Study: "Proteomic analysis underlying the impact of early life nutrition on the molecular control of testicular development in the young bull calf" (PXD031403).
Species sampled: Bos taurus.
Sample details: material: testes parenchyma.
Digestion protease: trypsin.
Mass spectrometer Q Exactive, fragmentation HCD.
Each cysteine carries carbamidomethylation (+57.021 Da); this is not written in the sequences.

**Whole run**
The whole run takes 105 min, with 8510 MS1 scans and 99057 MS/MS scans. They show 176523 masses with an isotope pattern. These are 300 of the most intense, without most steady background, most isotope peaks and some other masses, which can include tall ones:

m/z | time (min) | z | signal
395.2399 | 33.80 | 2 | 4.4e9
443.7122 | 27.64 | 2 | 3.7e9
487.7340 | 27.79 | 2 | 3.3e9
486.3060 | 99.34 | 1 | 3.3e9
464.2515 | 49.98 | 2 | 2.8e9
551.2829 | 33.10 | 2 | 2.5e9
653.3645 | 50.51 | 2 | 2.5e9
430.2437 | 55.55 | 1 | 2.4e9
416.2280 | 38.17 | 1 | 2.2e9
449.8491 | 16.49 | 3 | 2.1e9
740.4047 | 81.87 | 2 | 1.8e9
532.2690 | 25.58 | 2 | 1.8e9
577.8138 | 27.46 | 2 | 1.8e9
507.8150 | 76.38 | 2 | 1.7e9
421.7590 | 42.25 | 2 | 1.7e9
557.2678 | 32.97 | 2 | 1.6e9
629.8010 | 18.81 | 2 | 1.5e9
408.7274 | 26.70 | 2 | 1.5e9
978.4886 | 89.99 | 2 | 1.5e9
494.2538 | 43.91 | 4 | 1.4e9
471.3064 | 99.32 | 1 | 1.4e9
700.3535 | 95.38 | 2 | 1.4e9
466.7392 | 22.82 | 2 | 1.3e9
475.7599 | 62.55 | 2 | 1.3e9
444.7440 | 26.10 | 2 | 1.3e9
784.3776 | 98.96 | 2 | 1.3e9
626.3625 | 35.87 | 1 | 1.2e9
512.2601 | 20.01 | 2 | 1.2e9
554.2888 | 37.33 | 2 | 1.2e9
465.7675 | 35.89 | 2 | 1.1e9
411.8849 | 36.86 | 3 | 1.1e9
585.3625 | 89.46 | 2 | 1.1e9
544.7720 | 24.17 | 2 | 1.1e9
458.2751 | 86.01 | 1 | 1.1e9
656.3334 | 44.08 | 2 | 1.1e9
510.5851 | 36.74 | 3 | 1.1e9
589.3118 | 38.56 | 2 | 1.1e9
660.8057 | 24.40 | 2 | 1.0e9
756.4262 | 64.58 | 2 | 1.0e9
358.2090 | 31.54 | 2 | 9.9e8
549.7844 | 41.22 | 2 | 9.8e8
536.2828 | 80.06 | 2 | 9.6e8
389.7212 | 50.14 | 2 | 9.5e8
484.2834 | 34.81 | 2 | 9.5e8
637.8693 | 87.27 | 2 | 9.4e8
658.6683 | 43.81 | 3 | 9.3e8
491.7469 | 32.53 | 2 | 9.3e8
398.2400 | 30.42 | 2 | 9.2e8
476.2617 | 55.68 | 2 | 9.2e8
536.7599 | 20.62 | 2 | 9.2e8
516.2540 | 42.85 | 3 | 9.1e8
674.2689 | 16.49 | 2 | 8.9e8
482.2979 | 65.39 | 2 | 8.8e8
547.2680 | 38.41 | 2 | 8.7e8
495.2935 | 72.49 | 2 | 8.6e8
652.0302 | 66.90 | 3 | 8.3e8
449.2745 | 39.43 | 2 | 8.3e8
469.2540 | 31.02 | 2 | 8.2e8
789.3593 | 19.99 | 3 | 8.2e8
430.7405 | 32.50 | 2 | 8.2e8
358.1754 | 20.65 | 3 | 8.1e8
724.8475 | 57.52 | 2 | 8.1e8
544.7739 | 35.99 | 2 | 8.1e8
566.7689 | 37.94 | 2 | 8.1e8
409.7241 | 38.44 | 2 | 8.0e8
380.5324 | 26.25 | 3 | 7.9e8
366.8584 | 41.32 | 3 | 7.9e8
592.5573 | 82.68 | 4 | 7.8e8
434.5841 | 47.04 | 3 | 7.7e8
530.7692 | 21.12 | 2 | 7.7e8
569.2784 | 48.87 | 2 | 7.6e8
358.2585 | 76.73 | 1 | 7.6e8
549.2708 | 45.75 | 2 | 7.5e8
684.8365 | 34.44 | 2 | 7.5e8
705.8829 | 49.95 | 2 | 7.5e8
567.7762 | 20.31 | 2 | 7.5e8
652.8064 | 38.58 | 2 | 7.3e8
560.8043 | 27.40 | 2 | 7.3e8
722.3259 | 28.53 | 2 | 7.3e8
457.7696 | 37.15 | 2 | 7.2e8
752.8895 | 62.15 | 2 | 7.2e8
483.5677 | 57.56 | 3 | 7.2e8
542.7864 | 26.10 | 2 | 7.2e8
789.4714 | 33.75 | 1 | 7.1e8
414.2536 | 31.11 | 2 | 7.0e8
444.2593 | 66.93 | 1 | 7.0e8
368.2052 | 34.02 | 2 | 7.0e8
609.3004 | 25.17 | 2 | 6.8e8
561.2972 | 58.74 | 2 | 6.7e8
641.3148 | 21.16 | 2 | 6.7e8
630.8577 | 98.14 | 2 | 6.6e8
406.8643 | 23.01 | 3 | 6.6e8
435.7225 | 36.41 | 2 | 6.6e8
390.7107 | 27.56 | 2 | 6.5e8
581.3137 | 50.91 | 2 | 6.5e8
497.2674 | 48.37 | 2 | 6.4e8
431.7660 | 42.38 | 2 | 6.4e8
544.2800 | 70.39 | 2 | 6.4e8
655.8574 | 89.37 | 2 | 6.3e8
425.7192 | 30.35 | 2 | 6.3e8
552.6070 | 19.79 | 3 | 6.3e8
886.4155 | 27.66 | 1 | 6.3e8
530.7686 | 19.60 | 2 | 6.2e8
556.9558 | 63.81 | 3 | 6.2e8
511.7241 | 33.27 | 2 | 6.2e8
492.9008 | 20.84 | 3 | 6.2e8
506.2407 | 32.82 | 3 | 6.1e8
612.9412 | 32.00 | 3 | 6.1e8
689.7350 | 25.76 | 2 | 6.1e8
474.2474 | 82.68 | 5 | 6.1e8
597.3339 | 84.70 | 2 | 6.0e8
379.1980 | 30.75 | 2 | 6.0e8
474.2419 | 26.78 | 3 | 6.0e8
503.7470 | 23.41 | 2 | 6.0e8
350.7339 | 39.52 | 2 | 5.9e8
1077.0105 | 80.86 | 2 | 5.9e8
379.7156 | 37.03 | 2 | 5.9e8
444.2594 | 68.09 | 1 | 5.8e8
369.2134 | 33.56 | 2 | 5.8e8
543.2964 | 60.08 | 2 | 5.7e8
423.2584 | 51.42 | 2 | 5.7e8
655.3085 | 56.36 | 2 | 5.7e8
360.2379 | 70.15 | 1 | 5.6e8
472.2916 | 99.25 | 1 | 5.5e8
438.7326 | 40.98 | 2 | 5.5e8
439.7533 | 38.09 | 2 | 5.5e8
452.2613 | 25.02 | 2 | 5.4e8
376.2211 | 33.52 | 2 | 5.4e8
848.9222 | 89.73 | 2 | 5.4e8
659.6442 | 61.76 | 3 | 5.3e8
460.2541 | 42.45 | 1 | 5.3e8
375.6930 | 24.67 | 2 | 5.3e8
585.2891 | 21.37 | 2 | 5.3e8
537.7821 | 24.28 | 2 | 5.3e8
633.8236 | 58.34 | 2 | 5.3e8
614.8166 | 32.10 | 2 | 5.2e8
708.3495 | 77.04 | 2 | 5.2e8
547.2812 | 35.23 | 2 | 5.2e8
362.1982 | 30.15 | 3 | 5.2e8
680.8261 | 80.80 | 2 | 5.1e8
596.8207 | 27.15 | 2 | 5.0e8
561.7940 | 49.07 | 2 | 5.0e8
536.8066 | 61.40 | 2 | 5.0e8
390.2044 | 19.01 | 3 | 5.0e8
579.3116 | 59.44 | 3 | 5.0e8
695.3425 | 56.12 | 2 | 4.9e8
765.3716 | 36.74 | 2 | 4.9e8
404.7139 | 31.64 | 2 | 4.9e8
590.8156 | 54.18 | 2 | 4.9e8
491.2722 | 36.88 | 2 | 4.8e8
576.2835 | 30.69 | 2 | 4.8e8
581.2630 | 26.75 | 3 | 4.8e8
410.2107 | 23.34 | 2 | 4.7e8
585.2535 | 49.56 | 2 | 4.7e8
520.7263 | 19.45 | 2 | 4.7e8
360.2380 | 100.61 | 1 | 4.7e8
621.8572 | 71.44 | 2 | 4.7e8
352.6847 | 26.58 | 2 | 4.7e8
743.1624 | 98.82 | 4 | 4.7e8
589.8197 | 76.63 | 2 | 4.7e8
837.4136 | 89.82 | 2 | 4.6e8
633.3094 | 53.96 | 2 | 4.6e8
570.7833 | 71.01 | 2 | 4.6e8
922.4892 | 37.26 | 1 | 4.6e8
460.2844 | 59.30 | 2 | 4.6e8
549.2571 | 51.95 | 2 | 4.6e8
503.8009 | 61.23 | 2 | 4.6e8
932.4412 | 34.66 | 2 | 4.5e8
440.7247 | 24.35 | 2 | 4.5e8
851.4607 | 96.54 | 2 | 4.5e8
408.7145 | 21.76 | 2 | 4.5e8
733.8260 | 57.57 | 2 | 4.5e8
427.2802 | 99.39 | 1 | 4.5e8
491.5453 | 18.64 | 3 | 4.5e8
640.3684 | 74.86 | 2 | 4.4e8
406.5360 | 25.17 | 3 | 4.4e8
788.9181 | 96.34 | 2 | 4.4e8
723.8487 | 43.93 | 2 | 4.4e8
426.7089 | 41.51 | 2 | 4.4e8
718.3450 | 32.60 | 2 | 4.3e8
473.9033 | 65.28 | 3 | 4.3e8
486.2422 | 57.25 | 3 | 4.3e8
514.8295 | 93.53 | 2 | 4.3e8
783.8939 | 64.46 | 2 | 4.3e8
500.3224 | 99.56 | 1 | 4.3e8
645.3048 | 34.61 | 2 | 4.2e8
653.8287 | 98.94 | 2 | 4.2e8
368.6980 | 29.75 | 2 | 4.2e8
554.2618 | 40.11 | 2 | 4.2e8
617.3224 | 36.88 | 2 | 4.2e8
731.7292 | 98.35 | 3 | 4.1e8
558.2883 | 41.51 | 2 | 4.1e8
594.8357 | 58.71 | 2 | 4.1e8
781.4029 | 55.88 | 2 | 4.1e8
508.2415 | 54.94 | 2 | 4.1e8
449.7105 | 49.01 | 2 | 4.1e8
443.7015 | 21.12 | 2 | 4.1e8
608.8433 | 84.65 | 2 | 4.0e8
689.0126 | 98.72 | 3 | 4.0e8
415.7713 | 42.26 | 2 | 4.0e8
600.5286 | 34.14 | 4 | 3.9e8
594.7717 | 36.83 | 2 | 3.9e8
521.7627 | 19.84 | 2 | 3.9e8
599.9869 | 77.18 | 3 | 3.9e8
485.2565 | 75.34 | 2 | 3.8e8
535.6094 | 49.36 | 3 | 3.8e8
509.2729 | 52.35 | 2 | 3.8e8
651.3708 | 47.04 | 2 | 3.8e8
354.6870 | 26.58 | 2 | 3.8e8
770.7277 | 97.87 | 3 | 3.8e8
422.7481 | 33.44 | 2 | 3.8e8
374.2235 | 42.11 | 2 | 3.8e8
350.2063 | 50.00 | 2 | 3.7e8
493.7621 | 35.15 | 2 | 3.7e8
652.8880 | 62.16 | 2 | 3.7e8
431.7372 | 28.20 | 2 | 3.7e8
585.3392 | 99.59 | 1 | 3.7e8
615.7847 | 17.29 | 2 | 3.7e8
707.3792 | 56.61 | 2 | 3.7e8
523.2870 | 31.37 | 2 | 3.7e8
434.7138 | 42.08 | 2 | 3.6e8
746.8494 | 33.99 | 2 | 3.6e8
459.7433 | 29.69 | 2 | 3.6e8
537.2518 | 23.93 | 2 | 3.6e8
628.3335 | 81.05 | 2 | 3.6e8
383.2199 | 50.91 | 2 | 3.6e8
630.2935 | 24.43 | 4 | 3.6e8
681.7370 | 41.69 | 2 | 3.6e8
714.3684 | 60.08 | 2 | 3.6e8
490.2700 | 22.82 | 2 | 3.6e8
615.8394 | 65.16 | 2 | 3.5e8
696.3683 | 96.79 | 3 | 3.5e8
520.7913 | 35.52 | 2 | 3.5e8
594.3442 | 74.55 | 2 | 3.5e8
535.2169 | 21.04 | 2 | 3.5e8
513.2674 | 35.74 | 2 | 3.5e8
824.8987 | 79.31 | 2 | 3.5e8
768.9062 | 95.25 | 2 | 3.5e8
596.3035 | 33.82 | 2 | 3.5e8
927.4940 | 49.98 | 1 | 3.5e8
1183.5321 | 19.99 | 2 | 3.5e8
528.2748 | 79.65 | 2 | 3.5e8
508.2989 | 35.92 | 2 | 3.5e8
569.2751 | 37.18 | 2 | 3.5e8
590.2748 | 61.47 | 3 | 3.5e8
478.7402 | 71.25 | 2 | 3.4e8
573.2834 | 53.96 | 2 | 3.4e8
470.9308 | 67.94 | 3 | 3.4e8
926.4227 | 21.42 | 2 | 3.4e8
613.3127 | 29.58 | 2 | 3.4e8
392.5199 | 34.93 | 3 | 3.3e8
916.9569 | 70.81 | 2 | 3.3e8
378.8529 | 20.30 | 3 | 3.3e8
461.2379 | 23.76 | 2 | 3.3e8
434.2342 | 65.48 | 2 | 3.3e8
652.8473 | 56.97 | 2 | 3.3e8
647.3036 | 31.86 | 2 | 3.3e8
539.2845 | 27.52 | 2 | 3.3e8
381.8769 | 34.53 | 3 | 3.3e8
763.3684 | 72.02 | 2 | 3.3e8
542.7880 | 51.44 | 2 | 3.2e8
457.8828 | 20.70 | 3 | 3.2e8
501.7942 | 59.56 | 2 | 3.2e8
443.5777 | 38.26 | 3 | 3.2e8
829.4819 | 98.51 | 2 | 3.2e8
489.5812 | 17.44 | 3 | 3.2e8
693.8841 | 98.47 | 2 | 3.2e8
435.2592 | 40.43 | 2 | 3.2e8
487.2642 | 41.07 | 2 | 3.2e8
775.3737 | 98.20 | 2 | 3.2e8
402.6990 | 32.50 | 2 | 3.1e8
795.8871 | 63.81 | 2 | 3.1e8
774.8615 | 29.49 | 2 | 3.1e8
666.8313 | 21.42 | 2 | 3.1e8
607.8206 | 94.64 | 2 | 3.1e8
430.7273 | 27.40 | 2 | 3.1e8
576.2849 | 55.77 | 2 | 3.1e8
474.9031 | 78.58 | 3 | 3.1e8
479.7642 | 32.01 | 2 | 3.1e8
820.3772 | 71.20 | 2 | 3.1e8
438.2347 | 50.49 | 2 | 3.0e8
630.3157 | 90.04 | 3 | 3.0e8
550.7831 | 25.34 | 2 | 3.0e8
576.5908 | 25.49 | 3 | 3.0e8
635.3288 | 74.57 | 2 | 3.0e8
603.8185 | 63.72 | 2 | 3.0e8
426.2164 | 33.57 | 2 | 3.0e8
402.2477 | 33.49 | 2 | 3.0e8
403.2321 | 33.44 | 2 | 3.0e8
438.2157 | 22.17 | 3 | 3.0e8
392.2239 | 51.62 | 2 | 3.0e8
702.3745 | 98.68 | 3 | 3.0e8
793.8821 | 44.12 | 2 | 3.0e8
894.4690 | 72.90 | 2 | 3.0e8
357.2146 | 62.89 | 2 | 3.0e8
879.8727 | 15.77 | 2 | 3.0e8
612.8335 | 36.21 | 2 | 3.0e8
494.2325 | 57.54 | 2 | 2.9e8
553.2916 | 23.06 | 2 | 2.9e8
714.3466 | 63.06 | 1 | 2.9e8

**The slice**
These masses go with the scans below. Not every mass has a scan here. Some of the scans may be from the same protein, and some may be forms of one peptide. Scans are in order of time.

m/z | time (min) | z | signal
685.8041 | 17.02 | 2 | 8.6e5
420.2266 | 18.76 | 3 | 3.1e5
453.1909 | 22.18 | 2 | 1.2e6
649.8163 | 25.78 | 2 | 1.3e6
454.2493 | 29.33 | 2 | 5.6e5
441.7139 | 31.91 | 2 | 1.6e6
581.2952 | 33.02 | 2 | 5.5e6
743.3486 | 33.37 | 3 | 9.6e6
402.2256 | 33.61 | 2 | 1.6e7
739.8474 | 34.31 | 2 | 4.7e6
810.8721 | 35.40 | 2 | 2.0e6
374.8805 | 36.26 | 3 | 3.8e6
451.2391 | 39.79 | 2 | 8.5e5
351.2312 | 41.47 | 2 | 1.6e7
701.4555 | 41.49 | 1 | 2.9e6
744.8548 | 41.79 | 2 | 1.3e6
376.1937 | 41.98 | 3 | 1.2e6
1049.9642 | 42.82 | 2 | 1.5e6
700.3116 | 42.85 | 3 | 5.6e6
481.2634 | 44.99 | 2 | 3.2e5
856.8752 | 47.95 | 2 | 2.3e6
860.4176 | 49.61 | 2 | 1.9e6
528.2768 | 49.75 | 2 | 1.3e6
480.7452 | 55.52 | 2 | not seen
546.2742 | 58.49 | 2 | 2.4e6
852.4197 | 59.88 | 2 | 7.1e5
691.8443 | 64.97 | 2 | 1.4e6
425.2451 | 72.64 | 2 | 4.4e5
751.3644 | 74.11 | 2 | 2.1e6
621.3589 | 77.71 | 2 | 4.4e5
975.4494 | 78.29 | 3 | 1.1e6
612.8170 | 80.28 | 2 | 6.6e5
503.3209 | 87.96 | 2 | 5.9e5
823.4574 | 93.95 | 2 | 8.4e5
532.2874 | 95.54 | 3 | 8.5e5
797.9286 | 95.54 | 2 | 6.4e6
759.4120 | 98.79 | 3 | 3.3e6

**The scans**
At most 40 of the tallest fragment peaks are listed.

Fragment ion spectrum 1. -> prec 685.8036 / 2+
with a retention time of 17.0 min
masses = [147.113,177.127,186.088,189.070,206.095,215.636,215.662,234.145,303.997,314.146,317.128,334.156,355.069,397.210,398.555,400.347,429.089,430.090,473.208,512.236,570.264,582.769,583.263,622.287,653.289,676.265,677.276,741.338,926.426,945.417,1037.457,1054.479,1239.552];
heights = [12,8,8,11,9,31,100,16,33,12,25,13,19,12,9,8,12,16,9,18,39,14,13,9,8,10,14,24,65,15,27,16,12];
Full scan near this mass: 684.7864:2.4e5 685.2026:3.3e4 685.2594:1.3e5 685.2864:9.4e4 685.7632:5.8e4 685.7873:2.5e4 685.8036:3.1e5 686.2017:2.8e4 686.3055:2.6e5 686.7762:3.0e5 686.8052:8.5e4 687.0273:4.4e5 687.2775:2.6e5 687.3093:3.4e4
Possible sequences:
1. MGQQGQTQDYSK (almost certain)
Assignments: 147.113 is y1; 186.088 is int. GQ; 189.070 is b2; 234.145 is y2; 314.146 is int. GQQ; 317.128 is b3; 397.210 is y3; 512.236 is y4; 582.769 is y10-H2O++; 583.263 is y10-NH3++; 622.287 is y5-H2O; 741.338 is y6; 926.426 is y8; 1037.457 is y9-NH3; 1054.479 is y9; 1239.552 is y11

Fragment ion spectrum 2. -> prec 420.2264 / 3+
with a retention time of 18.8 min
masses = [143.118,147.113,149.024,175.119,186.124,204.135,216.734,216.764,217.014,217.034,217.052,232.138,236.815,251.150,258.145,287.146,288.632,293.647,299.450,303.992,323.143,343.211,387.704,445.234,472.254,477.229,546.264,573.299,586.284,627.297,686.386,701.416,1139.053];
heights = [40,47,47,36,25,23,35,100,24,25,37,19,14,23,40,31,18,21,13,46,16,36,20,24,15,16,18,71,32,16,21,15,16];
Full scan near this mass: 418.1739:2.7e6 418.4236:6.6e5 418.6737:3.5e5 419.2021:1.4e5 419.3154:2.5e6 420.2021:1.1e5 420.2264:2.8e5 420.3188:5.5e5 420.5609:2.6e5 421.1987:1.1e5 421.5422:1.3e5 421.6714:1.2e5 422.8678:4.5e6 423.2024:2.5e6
Possible sequences:
1. LHGHQLTEPAR (almost certain)
Assignments: 175.119 is y1; 251.150 is b2; 287.146 is b5++; 343.211 is y3; 445.234 is b4; 472.254 is y4; 573.299 is b5; 686.386 is b6

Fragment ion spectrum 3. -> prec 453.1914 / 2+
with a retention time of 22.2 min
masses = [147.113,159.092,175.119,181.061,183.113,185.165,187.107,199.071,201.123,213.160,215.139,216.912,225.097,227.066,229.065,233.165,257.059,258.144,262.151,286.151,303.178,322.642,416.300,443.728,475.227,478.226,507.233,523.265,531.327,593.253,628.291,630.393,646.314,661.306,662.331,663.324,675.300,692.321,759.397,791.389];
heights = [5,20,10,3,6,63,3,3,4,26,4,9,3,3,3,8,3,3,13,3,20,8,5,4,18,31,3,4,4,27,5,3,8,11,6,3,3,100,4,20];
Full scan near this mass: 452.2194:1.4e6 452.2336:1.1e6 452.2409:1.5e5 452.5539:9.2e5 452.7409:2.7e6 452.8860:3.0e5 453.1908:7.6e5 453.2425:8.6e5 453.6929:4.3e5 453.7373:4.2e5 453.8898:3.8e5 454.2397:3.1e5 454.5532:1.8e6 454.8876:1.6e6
Possible sequences:
1. EDWGDQR (almost certain)
Assignments: 159.092 is immonium W; 175.119 is y1; 227.066 is b2-H2O; 286.151 is y2-NH3; 303.178 is y2; 322.642 is y5-NH3++; 475.227 is y4; 661.306 is y5
Further peaks fit a co-eluting peptide: IVVDSESR [z=2] - 213.160 is b2; 262.151 is y2; 478.226 is y4; 593.253 is y5; 692.321 is y6; 791.389 is y7

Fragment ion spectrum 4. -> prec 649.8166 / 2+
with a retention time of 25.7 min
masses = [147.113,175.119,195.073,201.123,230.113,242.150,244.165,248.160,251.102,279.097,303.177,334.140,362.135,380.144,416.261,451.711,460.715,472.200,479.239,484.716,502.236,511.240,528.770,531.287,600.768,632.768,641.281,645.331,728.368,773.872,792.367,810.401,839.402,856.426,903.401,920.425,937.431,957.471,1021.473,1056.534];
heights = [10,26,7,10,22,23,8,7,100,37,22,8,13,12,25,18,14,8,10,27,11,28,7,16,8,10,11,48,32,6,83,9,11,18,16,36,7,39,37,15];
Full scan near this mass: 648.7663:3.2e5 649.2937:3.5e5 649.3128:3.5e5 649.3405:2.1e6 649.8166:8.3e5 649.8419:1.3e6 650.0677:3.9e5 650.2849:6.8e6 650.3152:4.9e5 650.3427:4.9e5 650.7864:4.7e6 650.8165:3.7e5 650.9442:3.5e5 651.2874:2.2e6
Possible sequences:
1. SNTSVNTM(ox)LTSK (about even)
Assignments: 147.113 is y1; 472.200 is b5-NH3; 810.401 is y7
Further peaks fit a co-eluting peptide: DYTQM(ox)NDLQR [z=2] - 175.119 is y1; 279.097 is b2; 303.177 is y2; 380.144 is b3; 416.261 is y3; 531.287 is y4; 645.331 is y5; 792.367 is y6; 920.425 is y7; 1021.473 is y8

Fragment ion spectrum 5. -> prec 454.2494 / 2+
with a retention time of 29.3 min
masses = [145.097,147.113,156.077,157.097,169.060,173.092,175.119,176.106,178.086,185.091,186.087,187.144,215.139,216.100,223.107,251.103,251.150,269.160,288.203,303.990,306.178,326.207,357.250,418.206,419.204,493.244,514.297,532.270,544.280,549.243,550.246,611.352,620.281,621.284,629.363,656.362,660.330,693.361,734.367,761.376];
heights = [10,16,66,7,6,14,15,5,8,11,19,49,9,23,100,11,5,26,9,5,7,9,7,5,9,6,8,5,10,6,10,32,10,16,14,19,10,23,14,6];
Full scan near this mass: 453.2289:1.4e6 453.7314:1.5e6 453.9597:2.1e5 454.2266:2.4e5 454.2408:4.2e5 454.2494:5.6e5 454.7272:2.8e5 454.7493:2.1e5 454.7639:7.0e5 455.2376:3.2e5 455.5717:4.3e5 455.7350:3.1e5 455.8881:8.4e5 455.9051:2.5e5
Possible sequences:
1. TISLAQM(ox)K (highly likely)
Assignments: 147.113 is y1; 187.144 is a2; 215.139 is b2; 493.244 is y4; 629.363 is y6-CH4SO; 693.361 is y6

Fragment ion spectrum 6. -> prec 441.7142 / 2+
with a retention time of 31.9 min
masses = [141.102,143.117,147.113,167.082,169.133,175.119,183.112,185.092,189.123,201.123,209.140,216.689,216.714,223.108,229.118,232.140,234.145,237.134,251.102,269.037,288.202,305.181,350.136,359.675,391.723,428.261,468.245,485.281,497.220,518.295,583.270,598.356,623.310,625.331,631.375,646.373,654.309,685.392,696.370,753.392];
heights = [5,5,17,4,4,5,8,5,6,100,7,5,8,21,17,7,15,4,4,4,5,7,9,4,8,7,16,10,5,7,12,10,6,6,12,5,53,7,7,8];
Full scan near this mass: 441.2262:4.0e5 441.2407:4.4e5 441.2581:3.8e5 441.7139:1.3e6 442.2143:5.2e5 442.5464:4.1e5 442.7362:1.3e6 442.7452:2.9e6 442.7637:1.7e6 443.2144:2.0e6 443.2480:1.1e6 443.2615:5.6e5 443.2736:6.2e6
Possible sequences:
1. DLADYASK (almost certain)
Assignments: 147.113 is y1; 201.123 is a2; 229.118 is b2; 234.145 is y2; 305.181 is y3; 350.136 is int. ADY; 468.245 is y4; 583.270 is y5; 654.309 is y6

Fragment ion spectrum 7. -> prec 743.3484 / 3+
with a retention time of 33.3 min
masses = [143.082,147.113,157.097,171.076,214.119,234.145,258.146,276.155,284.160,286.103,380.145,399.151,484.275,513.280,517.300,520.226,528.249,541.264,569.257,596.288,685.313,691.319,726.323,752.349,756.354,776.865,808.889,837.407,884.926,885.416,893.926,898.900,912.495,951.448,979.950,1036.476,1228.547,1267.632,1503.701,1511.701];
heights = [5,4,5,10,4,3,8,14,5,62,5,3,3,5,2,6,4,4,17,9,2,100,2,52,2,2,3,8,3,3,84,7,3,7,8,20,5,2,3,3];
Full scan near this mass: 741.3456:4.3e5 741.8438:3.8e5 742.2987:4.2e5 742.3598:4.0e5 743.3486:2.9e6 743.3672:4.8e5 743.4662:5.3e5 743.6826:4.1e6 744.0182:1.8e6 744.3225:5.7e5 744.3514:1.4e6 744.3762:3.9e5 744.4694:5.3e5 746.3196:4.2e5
Possible sequences:
1. GVP(ox)GDP(ox)GLP(ox)GRP(ox)GTTIGDEDEK (about even)
Assignments: 143.082 is int. P(ox)G-CO; 147.113 is y1; 157.097 is b2; 171.076 is int. P(ox)G; 258.146 is y2-H2O; 276.155 is y2; 284.160 is int. P(ox)GL; 286.103 is int. P(ox)GD; 399.151 is int. P(ox)GDP(ox); 520.226 is y4; 569.257 is int. P(ox)GDP(ox)GL; 691.319 is y20+++; 752.349 is y14++; 808.889 is y15++; 837.407 is y16++; 884.926 is y17-H2O++; 885.416 is y17-NH3++; 893.926 is y17++; 951.448 is y18++; 979.950 is y19++; 1036.476 is y20++; 1503.701 is y14

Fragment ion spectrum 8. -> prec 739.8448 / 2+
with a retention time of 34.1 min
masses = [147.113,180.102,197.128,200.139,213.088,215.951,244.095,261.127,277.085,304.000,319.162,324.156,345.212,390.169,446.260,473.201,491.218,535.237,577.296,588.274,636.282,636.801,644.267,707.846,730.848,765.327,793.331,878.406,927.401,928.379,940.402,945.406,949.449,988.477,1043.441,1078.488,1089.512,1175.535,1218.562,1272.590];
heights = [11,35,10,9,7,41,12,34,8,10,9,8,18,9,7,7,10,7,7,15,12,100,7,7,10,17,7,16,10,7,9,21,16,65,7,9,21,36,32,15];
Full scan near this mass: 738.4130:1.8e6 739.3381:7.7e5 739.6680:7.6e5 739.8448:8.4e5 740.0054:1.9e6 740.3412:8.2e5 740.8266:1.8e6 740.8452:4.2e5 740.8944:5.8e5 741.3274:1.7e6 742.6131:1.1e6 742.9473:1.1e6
Possible sequences:
1. LM(ox)ETPANEMTPTK (almost certain)
Assignments: 147.113 is y1; 197.128 is b2-CH4SO; 261.127 is b2; 345.212 is y3; 390.169 is b3; 446.260 is y4; 473.201 is b4-H2O; 491.218 is b4; 577.296 is y5; 588.274 is b5; 644.267 is int. PANEMT; 707.846 is parent-CH4SO++; 730.848 is parent-H2O++; 988.477 is y9; 1089.512 is y10; 1218.562 is y11
Further peaks fit a co-eluting peptide: AKPDANCTSPPEALETSEGDK [z=3] - 200.139 is b2; 319.162 is y3; 535.237 is y5; 636.282 is y6; 765.327 is y7; 878.406 is y8; 945.406 is b9; 949.449 is y9; 1078.488 is y10; 1175.535 is y11; 1272.590 is y12

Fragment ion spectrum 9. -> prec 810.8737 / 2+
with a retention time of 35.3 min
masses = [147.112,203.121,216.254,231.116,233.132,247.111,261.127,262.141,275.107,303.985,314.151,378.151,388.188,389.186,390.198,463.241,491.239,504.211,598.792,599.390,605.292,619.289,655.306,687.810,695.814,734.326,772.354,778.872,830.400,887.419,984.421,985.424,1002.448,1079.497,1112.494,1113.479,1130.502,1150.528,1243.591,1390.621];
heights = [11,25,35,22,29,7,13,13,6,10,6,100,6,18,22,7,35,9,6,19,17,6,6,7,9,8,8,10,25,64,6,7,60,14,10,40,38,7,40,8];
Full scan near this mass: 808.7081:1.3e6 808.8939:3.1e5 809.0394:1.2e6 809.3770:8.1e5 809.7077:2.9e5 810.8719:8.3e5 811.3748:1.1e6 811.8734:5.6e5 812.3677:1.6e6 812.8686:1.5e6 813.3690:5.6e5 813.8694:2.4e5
Possible sequences:
1. MVM(ox)IQDGPQNTGADK (almost certain)
Assignments: 147.112 is y1; 203.121 is a2; 231.116 is b2; 233.132 is int. M(ox)I-CO; 247.111 is int. VM(ox); 261.127 is int. M(ox)I; 262.141 is y2; 314.151 is b3-CH4SO; 378.151 is b3; 389.186 is int. M(ox)IQ; 390.198 is y4; 463.241 is a4; 491.239 is b4; 504.211 is int. M(ox)IQD; 605.292 is y6; 619.289 is b5; 695.814 is y13++; 734.326 is b6; 778.872 is parent-CH4SO++; 830.400 is y8; 887.419 is y9; 984.421 is y10-H2O; 985.424 is y10-NH3; 1002.448 is y10; 1112.494 is b10-H2O; 1113.479 is b10-NH3; 1130.502 is b10; 1243.591 is y12; 1390.621 is y13

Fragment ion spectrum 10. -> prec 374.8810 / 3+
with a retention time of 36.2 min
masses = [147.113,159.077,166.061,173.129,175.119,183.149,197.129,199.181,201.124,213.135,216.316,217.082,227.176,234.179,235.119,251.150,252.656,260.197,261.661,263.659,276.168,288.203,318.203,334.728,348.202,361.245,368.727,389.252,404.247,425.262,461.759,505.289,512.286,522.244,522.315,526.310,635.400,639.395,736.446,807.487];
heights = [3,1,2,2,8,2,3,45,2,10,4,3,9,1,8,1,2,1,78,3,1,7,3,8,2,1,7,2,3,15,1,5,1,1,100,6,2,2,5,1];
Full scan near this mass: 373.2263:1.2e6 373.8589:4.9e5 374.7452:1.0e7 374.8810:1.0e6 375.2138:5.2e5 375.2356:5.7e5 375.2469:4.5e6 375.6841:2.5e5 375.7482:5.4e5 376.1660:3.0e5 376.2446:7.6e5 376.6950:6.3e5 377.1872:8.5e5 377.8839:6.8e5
Possible sequences:
1. VTDAPIHITR (highly likely)
Assignments: 173.129 is a2; 175.119 is y1; 201.124 is b2; 263.659 is y4++; 276.168 is y2; 368.727 is y6++; 389.252 is y3; 404.247 is y7++; 461.759 is y8++; 512.286 is y9++; 526.310 is y4; 639.395 is y5; 736.446 is y6; 807.487 is y7

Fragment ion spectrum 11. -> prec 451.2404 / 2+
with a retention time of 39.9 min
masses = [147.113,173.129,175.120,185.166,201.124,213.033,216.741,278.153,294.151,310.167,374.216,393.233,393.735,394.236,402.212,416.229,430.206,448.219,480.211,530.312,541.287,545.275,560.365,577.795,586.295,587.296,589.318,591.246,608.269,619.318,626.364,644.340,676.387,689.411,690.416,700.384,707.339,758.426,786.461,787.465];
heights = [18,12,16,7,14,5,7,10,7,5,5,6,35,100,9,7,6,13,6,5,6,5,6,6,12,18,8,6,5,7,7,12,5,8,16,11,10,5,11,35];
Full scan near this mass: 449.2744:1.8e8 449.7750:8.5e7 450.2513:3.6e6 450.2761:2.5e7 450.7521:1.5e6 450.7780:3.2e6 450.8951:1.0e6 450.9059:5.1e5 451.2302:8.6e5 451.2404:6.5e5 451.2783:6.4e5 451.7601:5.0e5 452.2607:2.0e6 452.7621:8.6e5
Possible sequences: no confident match

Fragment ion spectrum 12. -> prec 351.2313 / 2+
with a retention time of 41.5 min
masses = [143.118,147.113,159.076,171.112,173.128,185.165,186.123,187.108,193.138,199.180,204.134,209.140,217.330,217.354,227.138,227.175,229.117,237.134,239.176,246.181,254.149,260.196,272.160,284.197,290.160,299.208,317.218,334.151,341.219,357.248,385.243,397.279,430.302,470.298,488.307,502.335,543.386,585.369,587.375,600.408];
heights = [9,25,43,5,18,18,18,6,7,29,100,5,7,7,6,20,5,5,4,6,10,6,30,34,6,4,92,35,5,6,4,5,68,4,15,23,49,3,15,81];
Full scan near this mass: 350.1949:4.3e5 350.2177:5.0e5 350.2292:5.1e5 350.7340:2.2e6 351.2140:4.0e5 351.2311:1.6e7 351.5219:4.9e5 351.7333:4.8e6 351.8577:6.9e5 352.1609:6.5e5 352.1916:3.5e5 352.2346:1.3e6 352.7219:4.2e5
Possible sequences:
1. TGLIIGK (highly likely)
2. TGLLLGK (less likely)
Assignments (first sequence): 143.118 is int. GL-CO; 147.113 is y1; 159.076 is b2; 171.112 is int. GL; 186.123 is y2-H2O; 187.108 is y2-NH3; 199.180 is int. LI-CO; 204.134 is y2; 227.175 is int. LI; 254.149 is b3-H2O; 272.160 is b3; 284.197 is int. GLI; 299.208 is y3-H2O; 317.218 is y3; 357.248 is a4; 385.243 is b4; 397.279 is int. GLII; 430.302 is y4; 543.386 is y5; 600.408 is y6

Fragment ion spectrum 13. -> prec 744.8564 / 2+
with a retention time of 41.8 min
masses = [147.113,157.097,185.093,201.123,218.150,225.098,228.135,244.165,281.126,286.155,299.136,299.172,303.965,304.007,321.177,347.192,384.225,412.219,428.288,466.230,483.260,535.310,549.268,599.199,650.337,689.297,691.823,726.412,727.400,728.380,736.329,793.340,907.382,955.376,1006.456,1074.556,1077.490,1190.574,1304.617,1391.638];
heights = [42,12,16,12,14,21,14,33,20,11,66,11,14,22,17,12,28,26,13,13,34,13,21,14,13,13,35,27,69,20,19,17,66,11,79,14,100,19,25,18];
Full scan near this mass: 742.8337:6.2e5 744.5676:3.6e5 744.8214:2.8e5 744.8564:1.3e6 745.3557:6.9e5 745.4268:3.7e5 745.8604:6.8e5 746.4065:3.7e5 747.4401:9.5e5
Possible sequences:
1. PSNLAVNEDCELK (almost certain)
Assignments: 147.113 is y1; 157.097 is a2; 185.093 is b2; 228.135 is int. NL; 281.126 is b3-H2O; 299.136 is b3; 299.172 is int. NLA; 384.225 is a4; 412.219 is b4; 466.230 is b5-NH3; 483.260 is b5; 549.268 is y4; 793.340 is y6; 907.382 is y7; 1006.456 is y8; 1077.490 is y9; 1190.574 is y10; 1304.617 is y11; 1391.638 is y12

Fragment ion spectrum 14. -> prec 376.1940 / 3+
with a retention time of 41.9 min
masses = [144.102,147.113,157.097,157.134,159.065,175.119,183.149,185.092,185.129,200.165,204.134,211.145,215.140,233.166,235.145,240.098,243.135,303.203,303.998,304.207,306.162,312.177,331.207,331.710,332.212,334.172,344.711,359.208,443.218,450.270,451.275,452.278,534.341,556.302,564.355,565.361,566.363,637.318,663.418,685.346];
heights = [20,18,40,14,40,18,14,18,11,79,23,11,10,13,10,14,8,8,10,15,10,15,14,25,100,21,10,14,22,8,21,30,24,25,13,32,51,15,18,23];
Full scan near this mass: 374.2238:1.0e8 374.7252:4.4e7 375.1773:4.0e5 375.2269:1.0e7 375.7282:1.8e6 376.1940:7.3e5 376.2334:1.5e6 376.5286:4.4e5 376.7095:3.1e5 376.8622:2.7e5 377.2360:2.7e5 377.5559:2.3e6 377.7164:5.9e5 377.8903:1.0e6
Possible sequences:
1. EQALELMHR (almost certain)
Assignments: 175.119 is y1; 240.098 is b2-H2O; 312.177 is y2; 334.172 is y5-H2O++; 443.218 is y3; 556.302 is y4; 685.346 is y5

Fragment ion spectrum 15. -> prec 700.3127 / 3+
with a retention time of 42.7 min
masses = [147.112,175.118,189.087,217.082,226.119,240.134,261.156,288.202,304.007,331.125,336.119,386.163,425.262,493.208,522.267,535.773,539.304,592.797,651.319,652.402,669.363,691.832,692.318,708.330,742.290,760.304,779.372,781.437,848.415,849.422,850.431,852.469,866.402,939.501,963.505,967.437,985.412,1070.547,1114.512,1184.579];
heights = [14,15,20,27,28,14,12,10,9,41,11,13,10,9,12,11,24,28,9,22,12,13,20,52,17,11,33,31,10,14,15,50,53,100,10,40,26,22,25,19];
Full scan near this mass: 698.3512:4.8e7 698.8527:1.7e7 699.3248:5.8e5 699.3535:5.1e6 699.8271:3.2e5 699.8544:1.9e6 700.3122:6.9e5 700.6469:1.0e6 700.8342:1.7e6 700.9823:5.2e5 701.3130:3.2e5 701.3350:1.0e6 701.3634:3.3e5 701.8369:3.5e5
Possible sequences:
1. EKEEDEPQFTSAGENFNK (almost certain)
Assignments: 147.112 is y1; 240.134 is b2-H2O; 261.156 is y2; 493.208 is b8++; 522.267 is y4; 651.319 is y5; 708.330 is y6; 742.290 is b6-H2O; 760.304 is b6; 779.372 is y7; 866.402 is y8; 967.437 is y9; 985.412 is b8; 1114.512 is y10

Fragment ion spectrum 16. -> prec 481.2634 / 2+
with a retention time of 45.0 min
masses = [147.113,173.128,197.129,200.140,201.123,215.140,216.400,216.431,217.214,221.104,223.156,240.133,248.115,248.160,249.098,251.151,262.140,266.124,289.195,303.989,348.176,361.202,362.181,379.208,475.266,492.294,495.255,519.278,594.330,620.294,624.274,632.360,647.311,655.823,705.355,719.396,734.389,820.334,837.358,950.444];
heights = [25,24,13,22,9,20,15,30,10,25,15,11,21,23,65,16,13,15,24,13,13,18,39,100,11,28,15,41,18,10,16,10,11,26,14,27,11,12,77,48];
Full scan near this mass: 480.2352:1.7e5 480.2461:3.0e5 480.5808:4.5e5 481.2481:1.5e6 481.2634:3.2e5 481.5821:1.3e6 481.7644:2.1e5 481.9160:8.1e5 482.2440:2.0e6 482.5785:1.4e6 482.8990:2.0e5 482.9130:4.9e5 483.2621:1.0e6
Possible sequences:
1. ELSLGTVDK (almost certain)
Assignments: 147.113 is y1; 215.140 is a2; 262.140 is y2; 519.278 is y5; 632.360 is y6; 719.396 is y7

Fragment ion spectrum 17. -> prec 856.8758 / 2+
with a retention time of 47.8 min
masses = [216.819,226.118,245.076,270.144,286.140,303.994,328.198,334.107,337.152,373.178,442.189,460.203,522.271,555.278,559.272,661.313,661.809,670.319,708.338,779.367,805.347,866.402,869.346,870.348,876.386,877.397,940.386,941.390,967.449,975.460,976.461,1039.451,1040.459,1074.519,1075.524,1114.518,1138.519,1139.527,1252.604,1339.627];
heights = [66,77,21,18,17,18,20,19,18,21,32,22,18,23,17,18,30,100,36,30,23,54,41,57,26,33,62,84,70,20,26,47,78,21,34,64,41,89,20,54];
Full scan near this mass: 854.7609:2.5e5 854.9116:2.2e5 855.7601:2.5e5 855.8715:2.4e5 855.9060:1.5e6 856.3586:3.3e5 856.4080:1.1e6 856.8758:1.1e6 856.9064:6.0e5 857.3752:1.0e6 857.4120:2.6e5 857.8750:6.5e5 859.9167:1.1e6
Relative to scan 15, the neutral mass is about 386.18 Da lighter. Shared peaks include that scan's y4, y6, y7, y8, y9 and y10.
Possible sequences:
1. EDEPQFTSAGENFNK (almost certain)
Assignments: 245.076 is b2; 522.271 is y4; 661.313 is y12-H2O++; 661.809 is y12-NH3++; 670.319 is y12++; 708.338 is y6; 779.367 is y7; 866.402 is y8; 967.449 is y9; 1114.518 is y10; 1339.627 is y12

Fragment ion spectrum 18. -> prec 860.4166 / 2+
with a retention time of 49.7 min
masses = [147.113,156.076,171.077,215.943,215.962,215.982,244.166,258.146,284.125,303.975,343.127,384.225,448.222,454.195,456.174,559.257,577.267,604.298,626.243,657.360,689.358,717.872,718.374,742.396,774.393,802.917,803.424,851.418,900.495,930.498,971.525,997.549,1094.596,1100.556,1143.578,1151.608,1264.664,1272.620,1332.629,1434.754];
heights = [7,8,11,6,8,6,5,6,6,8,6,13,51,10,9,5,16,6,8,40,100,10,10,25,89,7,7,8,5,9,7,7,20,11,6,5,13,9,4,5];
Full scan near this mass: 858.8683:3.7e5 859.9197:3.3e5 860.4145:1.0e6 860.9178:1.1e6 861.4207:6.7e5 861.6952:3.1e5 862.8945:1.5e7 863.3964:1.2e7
Possible sequences:
1. GDP(ox)GP(ox)P(ox)GPPPLIEP(ox)GMK (more likely than not)
2. GDP(ox)GP(ox)P(ox)GPPPLIEPGM(ox)K (less likely)
Assignments (first sequence): 147.113 is y1; 171.077 is int. P(ox)G; 284.125 is int. P(ox)GP(ox); 343.127 is b4; 448.222 is y4; 454.195 is int. P(ox)GP(ox)P(ox)G; 456.174 is b5; 559.257 is y5-H2O; 577.267 is y5; 626.243 is b7; 689.358 is y13++; 717.872 is y14++; 718.374 is y14++ isotope; 774.393 is y15++; 803.424 is y7; 851.418 is parent-H2O++; 900.495 is y8; 997.549 is y9; 1094.596 is y10; 1143.578 is b12; 1151.608 is y11; 1264.664 is y12; 1272.620 is b13; 1434.754 is y14

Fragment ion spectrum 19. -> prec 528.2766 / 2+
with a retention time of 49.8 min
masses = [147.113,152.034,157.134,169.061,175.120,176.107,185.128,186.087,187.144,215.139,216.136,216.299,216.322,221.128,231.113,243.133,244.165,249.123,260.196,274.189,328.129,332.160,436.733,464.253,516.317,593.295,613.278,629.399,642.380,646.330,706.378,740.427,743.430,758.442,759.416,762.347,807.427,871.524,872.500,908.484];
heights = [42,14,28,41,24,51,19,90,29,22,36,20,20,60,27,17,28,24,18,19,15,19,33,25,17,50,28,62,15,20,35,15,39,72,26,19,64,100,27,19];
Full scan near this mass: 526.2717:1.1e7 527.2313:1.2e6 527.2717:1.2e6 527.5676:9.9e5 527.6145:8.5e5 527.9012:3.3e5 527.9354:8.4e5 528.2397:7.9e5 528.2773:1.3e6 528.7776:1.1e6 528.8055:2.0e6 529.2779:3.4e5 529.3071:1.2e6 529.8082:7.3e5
Possible sequences:
1. FTTLEGM(ox)LK (almost certain)
Assignments: 147.113 is y1; 221.128 is a2; 231.113 is b2-H2O; 249.123 is b2; 260.196 is y2; 332.160 is b3-H2O; 464.253 is y4; 593.295 is y5; 642.380 is y6-CH4SO; 706.378 is y6; 743.430 is y7-CH4SO; 807.427 is y7

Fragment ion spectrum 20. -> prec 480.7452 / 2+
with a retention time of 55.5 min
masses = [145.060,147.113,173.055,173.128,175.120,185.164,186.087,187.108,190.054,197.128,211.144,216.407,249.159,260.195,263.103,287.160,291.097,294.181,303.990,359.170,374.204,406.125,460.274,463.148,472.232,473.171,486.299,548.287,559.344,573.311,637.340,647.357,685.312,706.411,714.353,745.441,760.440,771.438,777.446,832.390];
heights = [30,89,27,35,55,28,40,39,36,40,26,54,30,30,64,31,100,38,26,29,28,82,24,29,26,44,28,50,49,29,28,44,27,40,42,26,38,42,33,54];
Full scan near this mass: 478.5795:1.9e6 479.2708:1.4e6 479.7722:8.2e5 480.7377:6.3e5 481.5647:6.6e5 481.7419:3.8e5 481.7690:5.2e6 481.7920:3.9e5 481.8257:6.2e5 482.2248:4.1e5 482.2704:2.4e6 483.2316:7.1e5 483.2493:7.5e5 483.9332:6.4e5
Possible sequences:
1. (ac)-M(ox)DGLLTPR (about even)
2. KFDEFFK (less likely)
Assignments (first sequence): 175.120 is y1; 190.054 is b1; 472.232 is parent-NH3++; 486.299 is y4; 771.438 is y7

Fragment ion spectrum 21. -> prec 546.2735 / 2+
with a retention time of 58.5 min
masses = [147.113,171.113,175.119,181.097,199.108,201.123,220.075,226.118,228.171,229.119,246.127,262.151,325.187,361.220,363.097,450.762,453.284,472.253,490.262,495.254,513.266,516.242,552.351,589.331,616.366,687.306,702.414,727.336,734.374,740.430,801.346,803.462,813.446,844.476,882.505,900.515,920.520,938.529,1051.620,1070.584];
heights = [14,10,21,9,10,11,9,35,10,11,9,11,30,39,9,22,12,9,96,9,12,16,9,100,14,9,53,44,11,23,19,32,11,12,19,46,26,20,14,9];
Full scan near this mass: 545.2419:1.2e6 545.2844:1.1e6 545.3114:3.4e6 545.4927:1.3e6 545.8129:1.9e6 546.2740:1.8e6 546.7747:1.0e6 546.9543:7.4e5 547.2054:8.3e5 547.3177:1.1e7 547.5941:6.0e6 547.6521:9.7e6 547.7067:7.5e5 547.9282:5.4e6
Possible sequences:
1. CSDILNEIK (highly likely)
Assignments: 147.113 is y1; 220.075 is a2; 363.097 is b3; 616.366 is y5; 844.476 is y7

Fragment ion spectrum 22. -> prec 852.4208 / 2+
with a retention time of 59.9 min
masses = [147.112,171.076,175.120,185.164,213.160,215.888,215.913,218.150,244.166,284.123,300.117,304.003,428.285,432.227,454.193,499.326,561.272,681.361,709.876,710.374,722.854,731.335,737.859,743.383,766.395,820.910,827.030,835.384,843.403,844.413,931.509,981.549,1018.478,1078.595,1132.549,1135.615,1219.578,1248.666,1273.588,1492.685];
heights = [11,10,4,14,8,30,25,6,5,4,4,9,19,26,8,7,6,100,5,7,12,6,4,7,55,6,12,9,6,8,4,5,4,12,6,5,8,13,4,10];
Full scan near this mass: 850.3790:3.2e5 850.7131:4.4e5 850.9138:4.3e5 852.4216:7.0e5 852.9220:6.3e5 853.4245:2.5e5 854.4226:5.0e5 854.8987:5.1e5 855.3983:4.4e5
Possible sequences:
1. GDP(ox)GP(ox)P(ox)GPPPLIEPGMK (highly likely)
Assignments: 147.112 is y1; 171.076 is int. P(ox)G; 284.123 is int. P(ox)GP(ox); 432.227 is y4; 454.193 is int. P(ox)GP(ox)P(ox)G; 561.272 is y5; 681.361 is y13++; 709.876 is y14++; 710.374 is y14++ isotope; 766.395 is y15++; 843.403 is parent-H2O++; 981.549 is y9; 1078.595 is y10; 1135.615 is y11; 1248.666 is y12

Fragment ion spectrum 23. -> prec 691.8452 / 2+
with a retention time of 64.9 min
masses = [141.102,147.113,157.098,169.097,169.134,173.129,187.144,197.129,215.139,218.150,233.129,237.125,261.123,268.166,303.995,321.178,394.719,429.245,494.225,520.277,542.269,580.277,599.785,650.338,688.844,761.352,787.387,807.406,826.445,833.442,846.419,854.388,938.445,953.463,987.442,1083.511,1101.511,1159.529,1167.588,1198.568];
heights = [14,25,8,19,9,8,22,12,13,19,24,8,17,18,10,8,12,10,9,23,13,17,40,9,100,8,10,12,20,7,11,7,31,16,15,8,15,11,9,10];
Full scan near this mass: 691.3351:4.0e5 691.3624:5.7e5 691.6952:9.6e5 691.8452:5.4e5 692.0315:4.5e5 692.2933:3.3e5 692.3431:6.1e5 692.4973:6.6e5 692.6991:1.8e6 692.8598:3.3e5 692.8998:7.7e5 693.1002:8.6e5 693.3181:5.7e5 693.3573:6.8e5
Possible sequences:
1. LAPYMNLSMSQK (almost certain)
Assignments: 147.113 is y1; 580.277 is y5; 599.785 is y10++; 807.406 is y7; 938.445 is y8; 1101.511 is y9; 1198.568 is y10

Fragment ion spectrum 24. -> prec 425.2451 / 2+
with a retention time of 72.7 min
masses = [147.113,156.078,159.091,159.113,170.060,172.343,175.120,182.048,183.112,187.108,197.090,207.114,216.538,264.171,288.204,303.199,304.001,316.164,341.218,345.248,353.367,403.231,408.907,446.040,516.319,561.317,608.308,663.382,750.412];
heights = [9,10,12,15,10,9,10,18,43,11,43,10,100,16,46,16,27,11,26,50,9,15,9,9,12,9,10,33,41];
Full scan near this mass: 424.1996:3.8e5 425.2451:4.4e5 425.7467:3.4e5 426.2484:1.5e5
Possible sequences:
1. VSFLDLR (highly likely)
Assignments: 159.113 is a2; 175.120 is y1; 187.108 is b2; 288.204 is y2; 316.164 is b3-H2O; 403.231 is y3; 516.319 is y4; 663.382 is y5; 750.412 is y6

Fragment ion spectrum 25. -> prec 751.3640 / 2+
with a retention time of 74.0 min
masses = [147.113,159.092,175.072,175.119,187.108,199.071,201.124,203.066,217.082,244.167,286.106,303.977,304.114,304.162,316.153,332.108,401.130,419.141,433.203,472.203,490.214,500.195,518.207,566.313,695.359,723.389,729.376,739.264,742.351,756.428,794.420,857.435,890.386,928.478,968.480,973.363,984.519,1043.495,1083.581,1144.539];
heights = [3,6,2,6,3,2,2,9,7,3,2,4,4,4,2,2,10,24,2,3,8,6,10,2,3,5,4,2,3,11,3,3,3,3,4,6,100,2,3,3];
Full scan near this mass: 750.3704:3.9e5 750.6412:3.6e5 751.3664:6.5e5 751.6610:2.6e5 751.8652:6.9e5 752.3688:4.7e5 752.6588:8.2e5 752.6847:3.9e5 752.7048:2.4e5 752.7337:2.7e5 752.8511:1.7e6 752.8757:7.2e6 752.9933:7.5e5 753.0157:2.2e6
Possible sequences:
1. SDTDVPMPLIEER (almost certain)
Assignments: 175.072 is a2; 175.119 is y1; 199.071 is int. DT-H2O; 203.066 is b2; 217.082 is int. DT; 286.106 is b3-H2O; 304.114 is b3; 304.162 is y2; 316.153 is int. TDV; 332.108 is int. DTD; 401.130 is b4-H2O; 419.141 is b4; 433.203 is y3; 490.214 is a5; 500.195 is b5-H2O; 518.207 is b5; 756.428 is y6; 984.519 is y8; 1083.581 is y9

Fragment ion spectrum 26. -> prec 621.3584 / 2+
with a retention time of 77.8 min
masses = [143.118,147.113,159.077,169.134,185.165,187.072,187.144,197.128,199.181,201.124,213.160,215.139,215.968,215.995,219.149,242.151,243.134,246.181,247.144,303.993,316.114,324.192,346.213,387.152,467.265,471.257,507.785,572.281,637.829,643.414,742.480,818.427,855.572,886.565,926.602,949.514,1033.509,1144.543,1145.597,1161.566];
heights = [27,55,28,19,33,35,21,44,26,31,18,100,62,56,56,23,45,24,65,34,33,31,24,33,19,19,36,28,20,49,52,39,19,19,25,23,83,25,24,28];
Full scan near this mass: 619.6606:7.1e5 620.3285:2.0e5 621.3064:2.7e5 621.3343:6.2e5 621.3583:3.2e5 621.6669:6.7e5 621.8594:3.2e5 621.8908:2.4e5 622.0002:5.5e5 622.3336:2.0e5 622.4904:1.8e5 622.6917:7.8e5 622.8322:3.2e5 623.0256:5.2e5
Possible sequences:
1. DAEALVGQVLVK (almost certain)
Assignments: 147.113 is y1; 159.077 is a2; 187.072 is b2; 246.181 is y2; 316.114 is b3; 387.152 is b4; 643.414 is y6; 742.480 is y7; 855.572 is y8; 926.602 is y9

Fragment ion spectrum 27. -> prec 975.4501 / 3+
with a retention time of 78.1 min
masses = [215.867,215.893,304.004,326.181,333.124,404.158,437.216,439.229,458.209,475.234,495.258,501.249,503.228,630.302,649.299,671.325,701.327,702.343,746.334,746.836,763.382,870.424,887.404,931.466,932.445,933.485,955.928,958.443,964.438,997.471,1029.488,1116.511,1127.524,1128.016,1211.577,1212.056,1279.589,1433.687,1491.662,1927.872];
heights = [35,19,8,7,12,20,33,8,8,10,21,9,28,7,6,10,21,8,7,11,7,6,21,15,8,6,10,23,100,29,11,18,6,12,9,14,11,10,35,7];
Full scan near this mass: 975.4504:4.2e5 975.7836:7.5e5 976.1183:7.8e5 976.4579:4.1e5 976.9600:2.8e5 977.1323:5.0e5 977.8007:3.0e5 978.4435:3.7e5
Possible sequences:
1. M(ox)GQAVPAPTGAPPGGQPDYSAAWAEYYR (highly likely)
Assignments: 333.124 is b3; 404.158 is b4; 437.216 is int. PPGGQ; 439.229 is b5-CH4SO; 458.209 is int. AWAE; 475.234 is a5; 495.258 is int. PAPTGA; 501.249 is y3; 503.228 is b5; 671.325 is b7; 701.327 is y5; 746.334 is y12++; 746.836 is y12++ isotope; 887.404 is y6; 933.485 is b11-CH4SO; 955.928 is y17-NH3++; 958.443 is y7; 964.438 is y17++; 997.471 is b11; 1029.488 is y8; 1116.511 is y9; 1127.524 is y21++; 1128.016 is y21++ isotope; 1211.577 is y23++; 1279.589 is y10; 1433.687 is b16; 1491.662 is y12; 1927.872 is y17

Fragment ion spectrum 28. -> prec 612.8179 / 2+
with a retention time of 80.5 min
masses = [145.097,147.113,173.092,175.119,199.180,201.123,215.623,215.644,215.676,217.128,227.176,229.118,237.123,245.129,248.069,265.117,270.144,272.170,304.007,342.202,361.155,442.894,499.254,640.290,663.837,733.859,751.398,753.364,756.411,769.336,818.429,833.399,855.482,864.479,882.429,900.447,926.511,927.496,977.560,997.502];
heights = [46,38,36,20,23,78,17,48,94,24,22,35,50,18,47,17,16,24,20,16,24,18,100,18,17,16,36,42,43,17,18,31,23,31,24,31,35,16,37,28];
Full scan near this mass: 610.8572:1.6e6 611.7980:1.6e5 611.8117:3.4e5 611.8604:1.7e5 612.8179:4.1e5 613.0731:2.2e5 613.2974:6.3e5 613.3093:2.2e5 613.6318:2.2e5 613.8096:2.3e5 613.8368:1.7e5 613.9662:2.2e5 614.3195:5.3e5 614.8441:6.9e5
Possible sequences:
1. SCLLLQFTDK (highly likely)
Assignments: 147.113 is y1; 248.069 is b2; 361.155 is b3; 751.398 is y6; 864.479 is y7; 977.560 is y8

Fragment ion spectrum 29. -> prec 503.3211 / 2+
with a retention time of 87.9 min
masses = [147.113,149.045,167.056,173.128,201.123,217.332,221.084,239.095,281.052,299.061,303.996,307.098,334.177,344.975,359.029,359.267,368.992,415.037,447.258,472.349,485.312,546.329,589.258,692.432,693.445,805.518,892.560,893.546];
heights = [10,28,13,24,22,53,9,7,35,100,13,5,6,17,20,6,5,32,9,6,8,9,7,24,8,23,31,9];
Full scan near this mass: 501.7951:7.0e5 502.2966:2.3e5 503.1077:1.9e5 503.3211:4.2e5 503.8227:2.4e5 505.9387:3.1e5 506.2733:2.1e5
Possible sequences:
1. ISIGYLLVK (almost certain)
Assignments: 147.113 is y1; 173.128 is a2; 201.123 is b2; 334.177 is int. IGY; 359.267 is y3; 447.258 is int. IGYL; 472.349 is y4; 692.432 is y6; 805.518 is y7; 892.560 is y8

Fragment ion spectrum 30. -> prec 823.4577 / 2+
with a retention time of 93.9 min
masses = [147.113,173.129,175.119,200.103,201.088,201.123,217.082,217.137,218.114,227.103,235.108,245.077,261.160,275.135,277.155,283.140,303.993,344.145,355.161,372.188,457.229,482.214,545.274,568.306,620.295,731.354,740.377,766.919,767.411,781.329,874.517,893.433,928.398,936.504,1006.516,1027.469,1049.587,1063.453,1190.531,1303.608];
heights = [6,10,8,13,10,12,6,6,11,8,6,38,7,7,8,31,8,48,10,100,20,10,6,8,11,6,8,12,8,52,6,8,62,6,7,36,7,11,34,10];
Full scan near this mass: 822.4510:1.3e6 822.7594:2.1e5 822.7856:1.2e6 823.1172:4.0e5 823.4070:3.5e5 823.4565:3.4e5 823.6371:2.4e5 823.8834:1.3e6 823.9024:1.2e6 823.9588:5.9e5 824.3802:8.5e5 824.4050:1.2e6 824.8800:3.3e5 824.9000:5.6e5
Possible sequences:
1. IPEGSILTLDM(ox)LTVK (highly likely)
Assignments: 147.113 is y1; 766.919 is y14++; 936.504 is y8; 1049.587 is y9

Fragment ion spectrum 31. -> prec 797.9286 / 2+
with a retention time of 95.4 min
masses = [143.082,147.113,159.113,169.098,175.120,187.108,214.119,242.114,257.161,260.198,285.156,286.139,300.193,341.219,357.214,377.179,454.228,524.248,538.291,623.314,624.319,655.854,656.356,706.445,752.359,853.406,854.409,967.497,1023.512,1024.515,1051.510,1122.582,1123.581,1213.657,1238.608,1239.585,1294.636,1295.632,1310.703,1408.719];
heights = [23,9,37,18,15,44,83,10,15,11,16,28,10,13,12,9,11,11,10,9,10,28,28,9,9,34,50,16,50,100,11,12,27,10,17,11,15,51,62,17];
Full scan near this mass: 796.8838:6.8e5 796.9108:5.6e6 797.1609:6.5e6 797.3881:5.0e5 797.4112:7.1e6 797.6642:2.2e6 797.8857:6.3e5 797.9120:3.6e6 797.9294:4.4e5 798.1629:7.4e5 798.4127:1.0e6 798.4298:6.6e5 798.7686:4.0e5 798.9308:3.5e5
Possible sequences:
1. AAAAPSSFQLLYDLK (almost certain)
Assignments: 143.082 is b2; 147.113 is y1; 214.119 is b3; 257.161 is a4; 260.198 is y2; 285.156 is b4; 357.214 is y3-H2O; 538.291 is y4; 655.854 is y11++; 656.356 is y11++ isotope; 1213.657 is y10; 1310.703 is y11
Further peaks fit a co-eluting peptide: SVLGDVGITEVFSDR [z=2] - 175.120 is y1; 187.108 is b2; 300.193 is b3; 377.179 is y3; 524.248 is y4; 623.314 is y5; 752.359 is y6; 853.406 is y7; 1023.512 is y9; 1122.582 is y10; 1294.636 is y12

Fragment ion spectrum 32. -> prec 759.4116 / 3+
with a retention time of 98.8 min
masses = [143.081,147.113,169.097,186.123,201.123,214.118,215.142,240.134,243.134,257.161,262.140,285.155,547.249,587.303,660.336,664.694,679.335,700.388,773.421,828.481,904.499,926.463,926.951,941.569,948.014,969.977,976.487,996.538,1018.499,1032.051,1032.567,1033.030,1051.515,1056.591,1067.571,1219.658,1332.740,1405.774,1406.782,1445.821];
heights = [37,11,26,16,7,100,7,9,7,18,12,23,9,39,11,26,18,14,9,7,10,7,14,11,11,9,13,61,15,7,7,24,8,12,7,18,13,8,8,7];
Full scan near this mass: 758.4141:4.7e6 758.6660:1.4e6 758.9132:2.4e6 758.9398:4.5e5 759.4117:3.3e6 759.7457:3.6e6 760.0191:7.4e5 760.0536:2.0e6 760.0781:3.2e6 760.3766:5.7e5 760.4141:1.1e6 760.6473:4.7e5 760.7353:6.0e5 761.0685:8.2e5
Compared with scan 31, this peptide measures about 681.37 Da heavier. The peaks in common include that scan's b2, b3, b4 and y1. Moved by the same mass, divided by the ion's charge: scan 31's y2 to 941.569 (y8 here), y4 to 1219.658 (y10 here), y11++ to 996.538 (y17++ here).
Possible sequences:
1. AAAAPSSFQLLYDLKLPVEDK (almost certain)
Assignments: 143.081 is b2; 147.113 is y1; 169.097 is int. AP; 186.123 is a3; 214.118 is b3; 240.134 is int. AAP; 257.161 is a4; 262.140 is y2; 285.155 is b4; 547.249 is int. PSSFQ; 587.303 is y5; 660.336 is int. PSSFQL; 700.388 is y6; 828.481 is y7; 904.499 is y15++; 941.569 is y8; 948.014 is y16++; 996.538 is y17++; 1032.051 is y18++; 1056.591 is y9; 1067.571 is y19++; 1219.658 is y10; 1332.740 is y11; 1445.821 is y12

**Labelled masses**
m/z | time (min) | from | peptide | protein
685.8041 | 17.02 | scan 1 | MGQQGQTQDYSK | FUBP1
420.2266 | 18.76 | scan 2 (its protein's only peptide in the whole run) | LHGHQLTEPAR | TRIM16 (rests on one peptide)
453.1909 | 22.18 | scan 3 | EDWGDQR | MRC2
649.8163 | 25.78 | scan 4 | SNTSVNTM(ox)LTSK (uncertain) | CDKN2AIP, if the peptide is right
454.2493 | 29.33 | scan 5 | TISLAQM(ox)K | MT-ND5
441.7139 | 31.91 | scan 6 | DLADYASK | UBE4A
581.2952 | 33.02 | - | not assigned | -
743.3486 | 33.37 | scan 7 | GVP(ox)GDP(ox)GLP(ox)GRP(ox)GTTIGDEDEK (only a guess) | COL4A2, if the peptide is right
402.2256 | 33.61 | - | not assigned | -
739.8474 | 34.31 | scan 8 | LM(ox)ETPANEMTPTK | LAP3
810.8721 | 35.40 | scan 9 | MVM(ox)IQDGPQNTGADK | FUBP1
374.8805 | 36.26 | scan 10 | VTDAPIHITR | CDKN2AIP
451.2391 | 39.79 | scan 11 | not assigned | -
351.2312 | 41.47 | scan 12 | TGLIIGK | FUBP1
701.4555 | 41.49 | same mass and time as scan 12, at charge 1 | TGLIIGK | FUBP1
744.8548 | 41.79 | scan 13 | PSNLAVNEDCELK | MAPK14
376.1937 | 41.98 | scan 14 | EQALELMHR | BTD
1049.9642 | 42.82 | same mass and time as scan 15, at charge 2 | EKEEDEPQFTSAGENFNK | LAP3
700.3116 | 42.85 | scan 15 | EKEEDEPQFTSAGENFNK | LAP3
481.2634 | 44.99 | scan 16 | ELSLGTVDK | DDB1- and CUL4-associated factor 12 beta-propeller domain-containing protein (A0AAA9SPQ5)
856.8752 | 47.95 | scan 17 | EDEPQFTSAGENFNK | LAP3
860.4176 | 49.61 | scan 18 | GDP(ox)GP(ox)P(ox)GPPPLIEP(ox)GMK (site uncertain) | COL4A2
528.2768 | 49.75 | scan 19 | FTTLEGM(ox)LK | ZNF259
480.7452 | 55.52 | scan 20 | (ac)-M(ox)DGLLTPR (uncertain) | QNG1, if the peptide is right
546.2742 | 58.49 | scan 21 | CSDILNEIK | C8B
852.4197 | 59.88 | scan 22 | GDP(ox)GP(ox)P(ox)GPPPLIEPGMK | COL4A2
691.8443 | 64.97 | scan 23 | LAPYMNLSMSQK | MT-ND5
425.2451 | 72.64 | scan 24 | VSFLDLR | DDB1- and CUL4-associated factor 12 beta-propeller domain-containing protein (A0AAA9SPQ5)
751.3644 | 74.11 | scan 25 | SDTDVPMPLIEER | QNG1
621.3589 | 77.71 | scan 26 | DAEALVGQVLVK | COG2
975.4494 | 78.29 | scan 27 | M(ox)GQAVPAPTGAPPGGQPDYSAAWAEYYR | a variant or close relative of FUBP1
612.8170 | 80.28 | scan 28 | SCLLLQFTDK | RAB2A
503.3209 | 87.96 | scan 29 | ISIGYLLVK | COL4A2
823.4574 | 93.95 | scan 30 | IPEGSILTLDM(ox)LTVK | NANS
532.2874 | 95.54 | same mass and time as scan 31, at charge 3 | AAAAPSSFQLLYDLK | MTHFD1
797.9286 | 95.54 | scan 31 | AAAAPSSFQLLYDLK | MTHFD1
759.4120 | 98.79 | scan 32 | AAAAPSSFQLLYDLKLPVEDK | MTHFD1

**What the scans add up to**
- Scans 1, 9, 12 and 27: 4 peptides of Far upstream element binding protein 1 (FUBP1, A0ABI0P252) or of its close relatives.
- Scans 5 and 23: 2 peptides of NADH-ubiquinone oxidoreductase chain 5 (MT-ND5, P03920). These scans cover residues 536-547 and 565-572 of its 606 residues.
- Scans 8, 15 and 17: 3 peptides of Cytosol aminopeptidase (LAP3, P00727). These scans cover residues 44-61 and 202-214 of its 519 residues.
- Scans 16 and 24: 2 peptides of DDB1- and CUL4-associated factor 12 beta-propeller domain-containing protein (LOC112445142, A0AAA9SPQ5). These scans cover residues 133-141 and 370-376 of its 504 residues.
- Scans 18, 22 and 29: 2 peptides of Collagen type IV alpha 2 chain (COL4A2, F1N7Q7). These scans cover residues 969-985 and 1484-1492 of its 1710 residues. Scan 7 may belong here too.
- Scans 31 and 32: 2 peptides of C-1-tetrahydrofolate synthase, cytoplasmic (MTHFD1, A4FUD0). These scans cover residues 805-825 of its 935 residues.